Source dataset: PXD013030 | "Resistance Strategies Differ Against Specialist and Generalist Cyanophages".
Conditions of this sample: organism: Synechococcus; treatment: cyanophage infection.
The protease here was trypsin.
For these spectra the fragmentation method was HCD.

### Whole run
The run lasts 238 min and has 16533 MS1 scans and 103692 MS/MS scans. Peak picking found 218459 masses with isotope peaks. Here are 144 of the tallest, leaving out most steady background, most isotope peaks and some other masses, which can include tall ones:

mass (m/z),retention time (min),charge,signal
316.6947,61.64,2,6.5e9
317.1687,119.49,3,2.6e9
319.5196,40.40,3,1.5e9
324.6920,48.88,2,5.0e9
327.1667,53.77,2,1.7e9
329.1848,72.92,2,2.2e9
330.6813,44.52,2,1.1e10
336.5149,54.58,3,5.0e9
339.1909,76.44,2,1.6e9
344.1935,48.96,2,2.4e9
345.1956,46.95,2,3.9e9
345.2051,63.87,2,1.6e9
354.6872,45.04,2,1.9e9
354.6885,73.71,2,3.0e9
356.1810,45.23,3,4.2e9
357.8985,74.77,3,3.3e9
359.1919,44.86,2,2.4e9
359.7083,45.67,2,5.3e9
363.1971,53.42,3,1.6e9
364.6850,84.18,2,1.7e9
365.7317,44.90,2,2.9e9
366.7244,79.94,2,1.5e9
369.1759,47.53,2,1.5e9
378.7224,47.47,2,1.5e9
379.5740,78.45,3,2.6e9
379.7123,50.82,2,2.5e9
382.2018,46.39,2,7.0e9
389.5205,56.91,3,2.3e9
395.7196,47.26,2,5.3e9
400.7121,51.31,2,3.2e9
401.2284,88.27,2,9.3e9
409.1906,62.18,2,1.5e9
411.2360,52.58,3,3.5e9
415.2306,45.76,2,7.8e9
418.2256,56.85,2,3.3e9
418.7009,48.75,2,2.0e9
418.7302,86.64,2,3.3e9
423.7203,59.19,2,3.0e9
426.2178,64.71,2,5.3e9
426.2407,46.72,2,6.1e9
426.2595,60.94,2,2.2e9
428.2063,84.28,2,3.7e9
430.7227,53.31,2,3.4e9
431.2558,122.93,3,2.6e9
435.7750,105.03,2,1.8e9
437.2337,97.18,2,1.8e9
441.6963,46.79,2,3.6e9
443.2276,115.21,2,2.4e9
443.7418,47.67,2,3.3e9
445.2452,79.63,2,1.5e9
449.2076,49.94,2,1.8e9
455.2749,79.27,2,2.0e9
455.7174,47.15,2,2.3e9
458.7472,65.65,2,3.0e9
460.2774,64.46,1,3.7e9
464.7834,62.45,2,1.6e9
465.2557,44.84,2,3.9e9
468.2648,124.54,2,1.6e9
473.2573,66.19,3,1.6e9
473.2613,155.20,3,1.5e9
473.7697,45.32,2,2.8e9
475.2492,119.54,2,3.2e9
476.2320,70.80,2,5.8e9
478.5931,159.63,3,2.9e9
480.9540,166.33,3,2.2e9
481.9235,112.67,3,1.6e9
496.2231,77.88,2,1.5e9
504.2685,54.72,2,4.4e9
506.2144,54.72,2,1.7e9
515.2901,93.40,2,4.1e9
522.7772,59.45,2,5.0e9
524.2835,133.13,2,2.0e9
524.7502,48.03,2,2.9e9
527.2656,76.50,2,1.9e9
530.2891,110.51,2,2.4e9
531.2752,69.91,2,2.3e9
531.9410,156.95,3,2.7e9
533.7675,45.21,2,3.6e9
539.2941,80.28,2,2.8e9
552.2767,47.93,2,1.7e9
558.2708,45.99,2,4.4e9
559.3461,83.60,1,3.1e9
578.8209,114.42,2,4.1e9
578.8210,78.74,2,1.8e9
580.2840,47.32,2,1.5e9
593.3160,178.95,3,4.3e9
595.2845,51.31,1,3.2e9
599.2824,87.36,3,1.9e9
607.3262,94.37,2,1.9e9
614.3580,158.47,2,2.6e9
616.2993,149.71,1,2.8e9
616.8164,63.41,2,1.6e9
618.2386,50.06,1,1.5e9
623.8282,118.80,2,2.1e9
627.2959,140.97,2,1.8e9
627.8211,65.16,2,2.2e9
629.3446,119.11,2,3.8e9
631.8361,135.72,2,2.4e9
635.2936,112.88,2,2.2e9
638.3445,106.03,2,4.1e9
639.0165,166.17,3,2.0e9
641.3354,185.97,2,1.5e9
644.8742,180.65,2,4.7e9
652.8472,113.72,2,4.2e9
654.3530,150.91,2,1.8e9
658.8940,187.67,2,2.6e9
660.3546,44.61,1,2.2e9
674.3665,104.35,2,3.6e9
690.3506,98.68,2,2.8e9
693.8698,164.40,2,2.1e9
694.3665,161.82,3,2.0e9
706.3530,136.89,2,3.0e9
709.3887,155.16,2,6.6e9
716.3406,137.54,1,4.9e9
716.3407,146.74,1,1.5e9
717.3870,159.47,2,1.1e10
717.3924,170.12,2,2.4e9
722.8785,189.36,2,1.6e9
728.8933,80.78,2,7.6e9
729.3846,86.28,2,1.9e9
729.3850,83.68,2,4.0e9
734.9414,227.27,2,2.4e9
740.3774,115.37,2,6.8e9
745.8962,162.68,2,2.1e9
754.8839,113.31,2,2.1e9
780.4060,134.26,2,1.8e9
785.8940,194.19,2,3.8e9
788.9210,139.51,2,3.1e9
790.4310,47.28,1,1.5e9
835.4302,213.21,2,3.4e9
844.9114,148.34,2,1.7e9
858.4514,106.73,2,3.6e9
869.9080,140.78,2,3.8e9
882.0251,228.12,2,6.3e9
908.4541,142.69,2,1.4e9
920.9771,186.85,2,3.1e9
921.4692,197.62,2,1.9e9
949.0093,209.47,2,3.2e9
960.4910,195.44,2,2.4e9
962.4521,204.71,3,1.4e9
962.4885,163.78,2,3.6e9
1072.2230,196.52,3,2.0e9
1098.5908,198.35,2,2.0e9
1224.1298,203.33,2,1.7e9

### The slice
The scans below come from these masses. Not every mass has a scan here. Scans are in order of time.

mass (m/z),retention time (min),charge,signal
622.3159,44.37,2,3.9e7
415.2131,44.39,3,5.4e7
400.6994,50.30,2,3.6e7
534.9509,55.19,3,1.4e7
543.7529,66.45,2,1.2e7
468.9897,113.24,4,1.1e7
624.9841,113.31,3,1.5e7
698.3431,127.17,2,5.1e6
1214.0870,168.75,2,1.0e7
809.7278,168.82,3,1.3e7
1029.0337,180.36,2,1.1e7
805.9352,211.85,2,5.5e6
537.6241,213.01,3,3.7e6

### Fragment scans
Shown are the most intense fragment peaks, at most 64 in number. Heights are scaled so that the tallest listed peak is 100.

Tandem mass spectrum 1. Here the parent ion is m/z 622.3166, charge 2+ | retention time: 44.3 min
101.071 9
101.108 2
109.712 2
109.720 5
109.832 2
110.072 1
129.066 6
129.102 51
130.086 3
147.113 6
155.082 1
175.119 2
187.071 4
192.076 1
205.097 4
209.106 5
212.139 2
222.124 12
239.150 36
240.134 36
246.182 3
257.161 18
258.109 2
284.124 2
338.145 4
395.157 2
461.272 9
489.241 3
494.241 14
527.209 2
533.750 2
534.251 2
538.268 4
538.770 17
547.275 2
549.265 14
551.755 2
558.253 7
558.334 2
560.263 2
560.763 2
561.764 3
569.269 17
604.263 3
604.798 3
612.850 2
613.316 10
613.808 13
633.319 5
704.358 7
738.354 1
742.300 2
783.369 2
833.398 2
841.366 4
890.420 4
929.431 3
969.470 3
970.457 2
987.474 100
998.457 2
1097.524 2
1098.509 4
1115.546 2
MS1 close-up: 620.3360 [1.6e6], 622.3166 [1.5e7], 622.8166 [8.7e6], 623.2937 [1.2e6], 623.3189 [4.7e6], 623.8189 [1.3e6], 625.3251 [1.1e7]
Fragment annotation: 147.113 y1 +K | 246.182 y2 +V | 461.272 y4 +SQ | 633.319 y6 +GD | 704.358 y7 +A | 833.398 y8 +E | 890.420 y9 +G | 987.474 y10 +P | 494.241 y10++ | 257.161 b2 +KQ | 783.369 b8 | 998.457 b10 +SQ | 1097.524 b11 +V | 549.265 b11++ | 129.102 y1-H2O | 130.086 y1-NH3 | 969.470 y10-H2O | 970.457 y10-NH3 | 1098.509 y11-NH3 | 239.150 b2-H2O | 240.134 b2-NH3 | 101.108 a1 | 613.316 precursor-H2O++ | 613.808 precursor-NH3++ | 129.066 internal AG | 155.082 internal PG | 187.071 internal GE | 258.109 internal GEA | 284.124 internal PGE | 527.209 internal PGEAGD | 101.071 imm. Q
First choice: KQPGEAGDSQVK (99%)

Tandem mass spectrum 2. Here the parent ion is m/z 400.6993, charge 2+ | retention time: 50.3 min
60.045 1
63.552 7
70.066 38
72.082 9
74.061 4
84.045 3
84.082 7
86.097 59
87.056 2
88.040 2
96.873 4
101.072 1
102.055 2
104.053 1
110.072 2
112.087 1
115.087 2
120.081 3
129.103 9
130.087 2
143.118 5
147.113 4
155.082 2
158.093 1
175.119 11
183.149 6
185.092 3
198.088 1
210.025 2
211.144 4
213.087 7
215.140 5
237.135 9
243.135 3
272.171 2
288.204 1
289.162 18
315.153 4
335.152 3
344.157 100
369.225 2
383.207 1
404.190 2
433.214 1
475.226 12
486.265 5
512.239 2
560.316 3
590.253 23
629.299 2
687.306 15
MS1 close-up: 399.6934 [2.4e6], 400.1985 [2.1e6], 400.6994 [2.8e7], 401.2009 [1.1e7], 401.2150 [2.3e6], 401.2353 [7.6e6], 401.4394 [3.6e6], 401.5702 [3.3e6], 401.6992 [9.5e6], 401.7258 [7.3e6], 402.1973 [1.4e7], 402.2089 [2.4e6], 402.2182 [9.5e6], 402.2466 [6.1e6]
Fragment annotation: 175.119 y1 +R | 289.162 y2 +N | 404.190 y3 +D | 475.226 y4 +A | 590.253 y5 +D | 687.306 y6 +P | 344.157 y6++ | 211.144 b2 +LP | 512.239 b5 +DAD | 158.093 y1-NH3 | 335.152 y6-H2O++ | 183.149 a2 | 185.092 internal PD-CO | 213.087 internal PD | 70.066 imm. P | 86.097 imm. L/I | 87.056 imm. N | 88.040 imm. D | 112.087 imm. R-NH3
First choice: LPDADNR (99%)

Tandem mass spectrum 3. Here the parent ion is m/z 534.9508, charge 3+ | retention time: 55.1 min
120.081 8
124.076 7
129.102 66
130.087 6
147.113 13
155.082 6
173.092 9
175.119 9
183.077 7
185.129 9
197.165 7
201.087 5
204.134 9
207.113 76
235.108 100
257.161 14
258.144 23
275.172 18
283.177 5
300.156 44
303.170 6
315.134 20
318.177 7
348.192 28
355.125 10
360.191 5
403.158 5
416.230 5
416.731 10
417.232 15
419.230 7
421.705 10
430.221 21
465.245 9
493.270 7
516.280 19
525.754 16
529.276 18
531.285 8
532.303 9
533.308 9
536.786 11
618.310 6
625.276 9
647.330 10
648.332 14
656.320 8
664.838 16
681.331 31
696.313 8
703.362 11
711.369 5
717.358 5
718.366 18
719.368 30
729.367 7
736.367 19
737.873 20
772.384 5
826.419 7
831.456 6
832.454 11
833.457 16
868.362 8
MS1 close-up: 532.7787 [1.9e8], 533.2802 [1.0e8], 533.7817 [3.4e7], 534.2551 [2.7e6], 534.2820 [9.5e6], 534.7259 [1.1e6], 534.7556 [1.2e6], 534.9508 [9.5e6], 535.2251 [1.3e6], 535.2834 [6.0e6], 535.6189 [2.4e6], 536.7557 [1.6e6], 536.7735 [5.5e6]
Fragment annotation: 147.113 y1 +K | 275.172 y2 +Q | 703.362 y6 | 831.456 y7 +K | 416.230 y7++ | 493.270 y9++ +PG | 536.786 y10++ +S | 681.331 y13++ +SSD | 737.873 y14++ +L | 618.310 b6 | 772.384 b8 +PG | 664.838 b13++ | 129.102 y1-H2O | 130.087 y1-NH3 | 257.161 y2-H2O | 258.144 y2-NH3 | 729.367 y14-NH3++ | 656.320 b13-NH3++ | 529.276 precursor-NH3+++ | 283.177 internal PGK
First choice: KLSSDSPGKAELDQK (99%)

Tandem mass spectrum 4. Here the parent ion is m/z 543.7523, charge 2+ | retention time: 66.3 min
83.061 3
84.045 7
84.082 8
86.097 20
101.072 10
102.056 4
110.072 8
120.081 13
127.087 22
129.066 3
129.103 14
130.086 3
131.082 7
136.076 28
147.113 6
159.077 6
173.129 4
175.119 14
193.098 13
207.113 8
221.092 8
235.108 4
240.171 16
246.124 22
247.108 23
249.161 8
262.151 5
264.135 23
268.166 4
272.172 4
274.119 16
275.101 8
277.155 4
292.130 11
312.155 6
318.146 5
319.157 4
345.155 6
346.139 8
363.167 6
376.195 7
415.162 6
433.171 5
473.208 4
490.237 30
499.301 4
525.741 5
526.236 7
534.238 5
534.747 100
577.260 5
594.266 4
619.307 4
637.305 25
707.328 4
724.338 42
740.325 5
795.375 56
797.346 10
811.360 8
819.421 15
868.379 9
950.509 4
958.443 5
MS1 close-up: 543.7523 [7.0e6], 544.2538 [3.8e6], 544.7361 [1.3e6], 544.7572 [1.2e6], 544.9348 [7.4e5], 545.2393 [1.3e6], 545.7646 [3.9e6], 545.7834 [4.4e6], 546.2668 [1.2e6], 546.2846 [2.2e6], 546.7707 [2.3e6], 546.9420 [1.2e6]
Fragment annotation: 175.119 y1 +R | 262.151 y2 +S | 376.195 y3 +N | 490.237 y4 +N | 637.305 y5 +F | 319.157 y5++ | 724.338 y6 +S | 795.375 y7 +A | 958.443 y8 +Y | 292.130 b2 +QY | 363.167 b3 +A | 473.208 y4-NH3 | 274.119 b2-H2O | 275.101 b2-NH3 | 345.155 b3-H2O | 346.139 b3-NH3 | 433.171 b4-NH3 | 101.072 a1 | 264.135 a2 | 534.747 precursor-H2O++ | 131.082 internal AS-CO | 159.077 internal AS | 207.113 internal YA-CO | 235.108 internal YA | 84.045 imm. Q-NH3 | 120.081 imm. F | 136.076 imm. Y
First choice: QYASFNNSR (99%)

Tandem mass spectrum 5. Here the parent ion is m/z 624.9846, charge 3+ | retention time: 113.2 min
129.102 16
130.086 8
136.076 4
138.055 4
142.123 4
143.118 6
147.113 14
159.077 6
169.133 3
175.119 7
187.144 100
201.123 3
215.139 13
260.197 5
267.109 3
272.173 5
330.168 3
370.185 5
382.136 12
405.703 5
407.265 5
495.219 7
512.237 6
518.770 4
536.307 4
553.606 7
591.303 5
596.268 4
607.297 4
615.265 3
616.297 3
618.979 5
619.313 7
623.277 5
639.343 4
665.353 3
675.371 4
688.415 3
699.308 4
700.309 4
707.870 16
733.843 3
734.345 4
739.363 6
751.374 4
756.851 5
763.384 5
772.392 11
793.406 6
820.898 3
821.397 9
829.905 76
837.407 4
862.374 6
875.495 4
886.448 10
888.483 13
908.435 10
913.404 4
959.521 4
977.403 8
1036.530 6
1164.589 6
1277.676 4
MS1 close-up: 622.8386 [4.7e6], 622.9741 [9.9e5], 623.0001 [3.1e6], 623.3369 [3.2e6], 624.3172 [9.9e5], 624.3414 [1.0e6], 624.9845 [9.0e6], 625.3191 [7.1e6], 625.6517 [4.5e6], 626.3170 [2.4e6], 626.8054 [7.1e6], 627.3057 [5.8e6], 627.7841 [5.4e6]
Fragment annotation: 147.113 y1 +K | 260.197 y2 +L | 407.265 y3 +F | 536.307 y4 +E | 665.353 y5 +E | 793.406 y6 +Q | 908.435 y7 +D | 1036.530 y8 +K | 518.770 y8++ | 1164.589 y9 +Q | 1277.676 y10 +I | 639.343 y10++ | 707.870 y11++ +H | 772.392 y12++ +E | 829.905 y13++ +D | 553.606 y13+++ | 886.448 y14++ +I | 591.303 y14+++ | 215.139 b2 +TI | 330.168 b3 +D | 596.268 b5 +EH | 837.407 b7 +IQ | 733.843 b12++ | 129.102 y1-H2O | 130.086 y1-NH3 | 763.384 y12-H2O++ | 820.898 y13-H2O++ | 821.397 y13-NH3++ | 187.144 a2 | 618.979 precursor-H2O+++ | 619.313 precursor-NH3+++ | 267.109 internal EH | 382.136 internal DEH | 495.219 internal IDEH | 734.345 b12++ M+1
First choice: TIDEHIQKDQEEFLK (99%)

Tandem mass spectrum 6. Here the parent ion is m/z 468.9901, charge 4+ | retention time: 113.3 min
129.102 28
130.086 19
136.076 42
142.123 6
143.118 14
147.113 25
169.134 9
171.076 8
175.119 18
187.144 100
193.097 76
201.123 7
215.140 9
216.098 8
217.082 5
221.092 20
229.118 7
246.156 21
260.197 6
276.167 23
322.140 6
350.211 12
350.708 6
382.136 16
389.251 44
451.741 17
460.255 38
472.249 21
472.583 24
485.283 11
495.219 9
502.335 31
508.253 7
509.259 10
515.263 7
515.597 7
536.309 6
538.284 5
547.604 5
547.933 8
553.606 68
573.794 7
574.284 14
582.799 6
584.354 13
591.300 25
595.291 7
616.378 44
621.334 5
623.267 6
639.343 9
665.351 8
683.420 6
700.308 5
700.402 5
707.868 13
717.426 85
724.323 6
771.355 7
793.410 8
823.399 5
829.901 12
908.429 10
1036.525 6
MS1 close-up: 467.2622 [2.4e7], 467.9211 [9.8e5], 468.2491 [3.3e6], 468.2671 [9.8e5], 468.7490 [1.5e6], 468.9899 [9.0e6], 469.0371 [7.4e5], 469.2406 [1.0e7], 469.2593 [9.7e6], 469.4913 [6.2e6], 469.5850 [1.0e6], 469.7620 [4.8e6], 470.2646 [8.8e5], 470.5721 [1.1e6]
The same neutral mass as scan 5, in a different charge state and at about the same time. Recurring here: scan 5's y6, y7, y8, y10++, y11++, y13++, y13+++ and y14+++.
Fragment annotation: 147.113 y1 +K | 260.197 y2 +L | 536.309 y4 +EF | 665.351 y5 +E | 793.410 y6 +Q | 908.429 y7 +D | 1036.525 y8 +K | 582.799 y9++ +Q | 639.343 y10++ +I | 707.868 y11++ +H | 472.249 y11+++ | 515.263 y12+++ +E | 829.901 y13++ +D | 553.606 y13+++ | 591.300 y14+++ +I | 215.140 b2 +TI | 129.102 y1-H2O | 130.086 y1-NH3 | 573.794 y9-H2O++ | 574.284 y9-NH3++ | 187.144 a2 | 382.136 internal DEH | 495.219 internal IDEH | 508.253 internal EHIQ | 472.583 y11+++ M+1 | 515.597 y12+++ M+1
First choice: TIDEHIQKDQEEFLK (99%)

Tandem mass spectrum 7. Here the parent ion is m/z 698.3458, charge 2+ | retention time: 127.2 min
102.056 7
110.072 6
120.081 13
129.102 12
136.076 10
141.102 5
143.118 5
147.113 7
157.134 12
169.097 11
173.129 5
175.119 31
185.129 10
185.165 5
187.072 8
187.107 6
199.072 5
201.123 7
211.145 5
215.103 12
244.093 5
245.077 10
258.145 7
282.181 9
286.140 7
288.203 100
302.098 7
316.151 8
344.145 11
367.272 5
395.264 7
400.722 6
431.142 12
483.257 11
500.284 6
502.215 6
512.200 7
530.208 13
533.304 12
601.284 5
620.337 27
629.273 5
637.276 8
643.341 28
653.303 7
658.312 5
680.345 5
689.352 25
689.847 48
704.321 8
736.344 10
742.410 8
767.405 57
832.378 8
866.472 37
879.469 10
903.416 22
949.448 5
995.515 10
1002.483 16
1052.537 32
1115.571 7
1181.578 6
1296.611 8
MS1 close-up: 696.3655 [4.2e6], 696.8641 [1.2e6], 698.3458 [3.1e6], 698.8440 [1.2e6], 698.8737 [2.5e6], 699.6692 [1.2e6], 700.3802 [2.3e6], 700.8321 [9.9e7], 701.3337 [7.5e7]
Fragment annotation: 175.119 y1 +R | 533.304 y5 | 620.337 y6 +S | 767.405 y7 +F | 866.472 y8 +V | 995.515 y9 +E | 1052.537 y10 +G | 1181.578 y11 +E | 1296.611 y12 +N[+0.9840] | 215.103 b2 +VN[+0.9840] | 344.145 b3 +E | 530.208 b5 +GE | 629.273 b6 +V | 512.200 b5-H2O | 187.107 a2 | 316.151 a3 | 502.215 a5 | 601.284 a6 | 258.145 internal GSI | 286.140 internal GEV | 302.098 internal N[+0.9840]EG | 431.142 internal N[+0.9840]EGE | 102.056 imm. E | 120.081 imm. F
First choice: VN[+0.9840]EGEVFSGSITR (99%)

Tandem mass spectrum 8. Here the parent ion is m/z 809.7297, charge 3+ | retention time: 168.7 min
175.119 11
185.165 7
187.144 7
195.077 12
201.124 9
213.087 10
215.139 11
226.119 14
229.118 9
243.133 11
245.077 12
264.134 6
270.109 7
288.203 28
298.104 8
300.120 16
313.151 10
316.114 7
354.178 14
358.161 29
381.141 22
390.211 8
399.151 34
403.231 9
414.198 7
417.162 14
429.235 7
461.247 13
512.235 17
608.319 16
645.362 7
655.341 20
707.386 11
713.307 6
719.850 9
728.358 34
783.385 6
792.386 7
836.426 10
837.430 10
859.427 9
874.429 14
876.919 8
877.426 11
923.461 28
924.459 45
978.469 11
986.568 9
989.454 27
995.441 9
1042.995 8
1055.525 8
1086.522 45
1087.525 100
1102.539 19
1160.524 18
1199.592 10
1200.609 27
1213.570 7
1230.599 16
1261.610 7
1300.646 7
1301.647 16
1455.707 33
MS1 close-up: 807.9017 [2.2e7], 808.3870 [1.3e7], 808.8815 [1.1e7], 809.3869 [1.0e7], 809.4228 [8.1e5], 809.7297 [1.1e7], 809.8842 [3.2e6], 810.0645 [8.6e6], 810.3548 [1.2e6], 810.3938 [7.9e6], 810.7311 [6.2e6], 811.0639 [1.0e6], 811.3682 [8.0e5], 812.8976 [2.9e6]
Fragment annotation: 175.119 y1 +R | 288.203 y2 +L | 403.231 y3 +D | 645.362 y5 +EI | 874.429 y7 +ND | 989.454 y8 +D | 1102.539 y9 +L | 1230.599 y10 +Q | 1455.707 y12 +PQ | 728.358 y12++ | 792.386 y13++ +Q | 1055.525 y18++ | 1213.570 y10-NH3 | 719.850 y12-NH3++ | 783.385 y13-H2O++ | 213.087 b2-H2O | 300.120 b3-H2O | 713.307 b7-H2O | 313.151 internal PSQ | 354.178 internal QPQ | 358.161 internal DEI | 414.198 internal PSQT | 655.341 internal PSQTLQ
First choice: [+42.0106]-TSSPSQTLQPQQLDNDEIDLR (99%)
Likely co-fragmented peptide: EDATIYSEVFATNR (2+, m/z 808.38): 245.077 b2 | 316.114 b3 | 390.211 y3 | 417.162 b4 | 461.247 y4 | 608.319 y5 | 707.386 y6 | 836.426 y7 | 923.461 y8 | 1086.522 y9

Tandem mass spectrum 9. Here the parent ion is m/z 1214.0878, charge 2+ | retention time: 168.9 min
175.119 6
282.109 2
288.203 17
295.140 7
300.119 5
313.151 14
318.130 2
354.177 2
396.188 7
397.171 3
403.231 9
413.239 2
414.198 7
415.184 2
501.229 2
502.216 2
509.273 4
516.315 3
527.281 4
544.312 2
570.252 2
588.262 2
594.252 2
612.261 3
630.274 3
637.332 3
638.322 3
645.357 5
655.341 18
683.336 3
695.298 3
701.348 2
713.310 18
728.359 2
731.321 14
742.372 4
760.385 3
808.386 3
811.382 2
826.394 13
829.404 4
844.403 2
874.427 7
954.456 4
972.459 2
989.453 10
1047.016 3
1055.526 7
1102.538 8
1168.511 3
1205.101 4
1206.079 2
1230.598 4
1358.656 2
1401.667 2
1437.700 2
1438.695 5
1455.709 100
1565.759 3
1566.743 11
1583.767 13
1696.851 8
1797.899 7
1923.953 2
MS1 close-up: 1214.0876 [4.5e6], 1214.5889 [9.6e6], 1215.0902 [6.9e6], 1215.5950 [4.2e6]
The same neutral mass as scan 8, in a different charge state and at about the same time. Recurring here: scan 8's y5, y7, y8, y9, y10, y12, y12++ and y18++.
Fragment annotation: 175.119 y1 +R | 288.203 y2 +L | 403.231 y3 +D | 516.315 y4 +I | 645.357 y5 +E | 760.385 y6 +D | 874.427 y7 +N | 989.453 y8 +D | 1102.538 y9 +L | 1230.598 y10 +Q | 1358.656 y11 +Q | 1455.709 y12 +P | 728.359 y12++ | 1583.767 y13 +Q | 1696.851 y14 +L | 1797.899 y15 +T | 1055.526 y18++ +PSQ | 318.130 b3 +[+42.0106]-TSS | 415.184 b4 +P | 502.216 b5 +S | 630.274 b6 +Q | 731.321 b7 +T | 844.403 b8 +L | 972.459 b9 +Q | 742.372 y6-H2O | 1437.700 y12-H2O | 1565.759 y13-H2O | 1566.743 y13-NH3 | 1047.016 y18-NH3++ | 300.119 b3-H2O | 397.171 b4-H2O | 612.261 b6-H2O | 713.310 b7-H2O | 826.394 b8-H2O | 954.456 b9-H2O | 295.140 internal PSQ-H2O | 313.151 internal PSQ | 354.177 internal QPQ | 414.198 internal PSQT | 527.281 internal PSQTL | 655.341 internal PSQTLQ
First choice: [+42.0106]-TSSPSQTLQPQQLDNDEIDLR (99%)

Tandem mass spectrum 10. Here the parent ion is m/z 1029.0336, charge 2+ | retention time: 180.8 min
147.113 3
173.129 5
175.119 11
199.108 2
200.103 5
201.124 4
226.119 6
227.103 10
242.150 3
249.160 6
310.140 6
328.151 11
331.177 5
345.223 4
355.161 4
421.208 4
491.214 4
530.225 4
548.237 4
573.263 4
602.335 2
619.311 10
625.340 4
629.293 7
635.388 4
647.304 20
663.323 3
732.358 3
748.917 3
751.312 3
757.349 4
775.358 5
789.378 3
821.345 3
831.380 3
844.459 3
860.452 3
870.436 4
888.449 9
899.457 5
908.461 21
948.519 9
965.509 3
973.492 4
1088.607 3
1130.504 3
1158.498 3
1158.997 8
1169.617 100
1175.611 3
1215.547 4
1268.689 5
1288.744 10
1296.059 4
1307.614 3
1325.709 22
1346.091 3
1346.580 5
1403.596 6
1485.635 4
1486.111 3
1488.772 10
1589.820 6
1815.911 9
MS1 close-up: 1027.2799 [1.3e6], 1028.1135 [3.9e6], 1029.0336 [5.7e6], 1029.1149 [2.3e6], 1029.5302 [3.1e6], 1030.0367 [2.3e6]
Fragment annotation: 175.119 y1 +R | 345.223 y3 +GI | 844.459 y7 | 973.492 y8 +E | 1169.617 y10 +PV | 1268.689 y11 +V | 1325.709 y12 +G | 1488.772 y13 +Y | 1589.820 y14 +T | 1815.911 y16 +PE | 908.461 y16++ | 242.150 b3 +GAI | 732.358 b7 | 789.378 b8 +G | 888.449 b9 +V | 899.457 y16-H2O++ | 870.436 b9-H2O | 860.452 a9 | 199.108 internal PE-CO | 227.103 internal PE | 310.140 internal PET-H2O | 328.151 internal PET | 421.208 internal TYGV | 491.214 internal PETY | 548.237 internal PETYG | 647.304 internal PETYGV
First choice: GAIPETYGVPVEEIQEGIR (99%)

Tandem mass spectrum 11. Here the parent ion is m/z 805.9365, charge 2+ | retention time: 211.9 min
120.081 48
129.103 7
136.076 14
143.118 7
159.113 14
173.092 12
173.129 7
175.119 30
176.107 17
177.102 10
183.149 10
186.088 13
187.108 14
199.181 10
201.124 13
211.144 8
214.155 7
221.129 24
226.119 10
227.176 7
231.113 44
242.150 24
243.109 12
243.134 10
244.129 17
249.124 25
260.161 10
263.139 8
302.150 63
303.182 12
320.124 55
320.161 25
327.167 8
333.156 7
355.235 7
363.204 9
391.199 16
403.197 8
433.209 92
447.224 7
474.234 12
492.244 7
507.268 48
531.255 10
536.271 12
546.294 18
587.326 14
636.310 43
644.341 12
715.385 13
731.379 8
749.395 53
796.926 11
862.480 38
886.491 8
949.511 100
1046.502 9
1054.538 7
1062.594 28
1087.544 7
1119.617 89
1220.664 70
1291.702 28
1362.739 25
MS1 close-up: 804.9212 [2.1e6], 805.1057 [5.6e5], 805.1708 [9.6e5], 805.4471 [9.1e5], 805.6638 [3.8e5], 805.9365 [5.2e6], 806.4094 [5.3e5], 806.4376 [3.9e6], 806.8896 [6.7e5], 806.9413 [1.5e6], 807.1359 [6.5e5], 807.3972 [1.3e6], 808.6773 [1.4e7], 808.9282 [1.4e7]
Fragment annotation: 175.119 y1 +R | 303.182 y2 +Q | 507.268 y4 +GF | 636.310 y5 +E | 949.511 y8 +SLL | 1062.594 y9 +L | 1119.617 y10 +G | 1220.664 y11 +T | 1291.702 y12 +A | 1362.739 y13 +A | 249.124 b2 +FT | 320.161 b3 +A | 391.199 b4 +A | 492.244 b5 +T | 231.113 b2-H2O | 302.150 b3-H2O | 474.234 b5-H2O | 531.255 b6-H2O | 644.341 b7-H2O | 731.379 b8-H2O | 221.129 a2 | 363.204 a4 | 796.926 precursor-H2O++ | 173.092 internal TA | 173.129 internal LS-CO | 199.181 internal LL-CO | 201.124 internal LS | 226.119 internal TAA-H2O | 227.176 internal LL | 243.134 internal LE | 244.129 internal TAA | 333.156 internal GFQ | 447.224 internal LEGF | 120.081 imm. F
First choice: FTAATGLSLLEGFQR (90%)

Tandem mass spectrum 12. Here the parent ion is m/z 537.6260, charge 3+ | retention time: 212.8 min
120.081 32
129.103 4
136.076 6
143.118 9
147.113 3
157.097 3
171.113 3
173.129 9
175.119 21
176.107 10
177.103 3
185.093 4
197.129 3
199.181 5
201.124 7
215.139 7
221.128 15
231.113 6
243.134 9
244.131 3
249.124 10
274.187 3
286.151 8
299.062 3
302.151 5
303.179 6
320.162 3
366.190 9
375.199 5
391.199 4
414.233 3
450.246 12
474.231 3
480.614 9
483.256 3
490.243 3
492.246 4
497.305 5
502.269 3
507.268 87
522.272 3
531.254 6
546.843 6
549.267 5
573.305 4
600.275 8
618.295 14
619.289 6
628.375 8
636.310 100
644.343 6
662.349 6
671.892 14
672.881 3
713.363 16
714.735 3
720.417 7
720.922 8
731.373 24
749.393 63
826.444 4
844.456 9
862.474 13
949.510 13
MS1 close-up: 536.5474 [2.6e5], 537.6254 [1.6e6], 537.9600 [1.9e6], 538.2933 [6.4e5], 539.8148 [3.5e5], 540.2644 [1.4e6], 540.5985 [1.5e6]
Same neutral mass as scan 11, in a different charge state. Recurring here: scan 11's b3, b4, b5, y1, y2, y4, y5 and y8.
Fragment annotation: 175.119 y1 +R | 303.179 y2 +Q | 450.246 y3 +F | 507.268 y4 +G | 636.310 y5 +E | 375.199 y6++ +L | 949.510 y8 +SL | 249.124 b2 +FT | 320.162 b3 +A | 391.199 b4 +A | 492.246 b5 +T | 549.267 b6 +G | 662.349 b7 +L | 862.474 b9 +SL | 286.151 y2-NH3 | 490.243 y4-NH3 | 618.295 y5-H2O | 619.289 y5-NH3 | 231.113 b2-H2O | 302.151 b3-H2O | 474.231 b5-H2O | 531.254 b6-H2O | 644.343 b7-H2O | 731.373 b8-H2O | 844.456 b9-H2O | 221.128 a2 | 143.118 internal GL-CO | 171.113 internal GL | 173.129 internal LS-CO | 201.124 internal LS | 215.139 internal LE-CO | 243.134 internal LE | 244.131 internal TAA | 120.081 imm. F
First choice: FTAATGLSLLEGFQR (99%)

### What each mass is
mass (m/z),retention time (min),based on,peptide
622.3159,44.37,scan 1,KQPGEAGDSQVK
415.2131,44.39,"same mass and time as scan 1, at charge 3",KQPGEAGDSQVK
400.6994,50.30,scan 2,LPDADNR
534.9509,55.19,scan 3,KLSSDSPGKAELDQK
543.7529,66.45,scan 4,QYASFNNSR
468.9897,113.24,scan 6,TIDEHIQKDQEEFLK
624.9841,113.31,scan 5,TIDEHIQKDQEEFLK
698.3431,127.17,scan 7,VN[+0.9840]EGEVFSGSITR
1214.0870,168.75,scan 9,[+42.0106]-TSSPSQTLQPQQLDNDEIDLR
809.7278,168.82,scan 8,[+42.0106]-TSSPSQTLQPQQLDNDEIDLR
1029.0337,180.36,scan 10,GAIPETYGVPVEEIQEGIR
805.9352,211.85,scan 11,FTAATGLSLLEGFQR
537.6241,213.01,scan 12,FTAATGLSLLEGFQR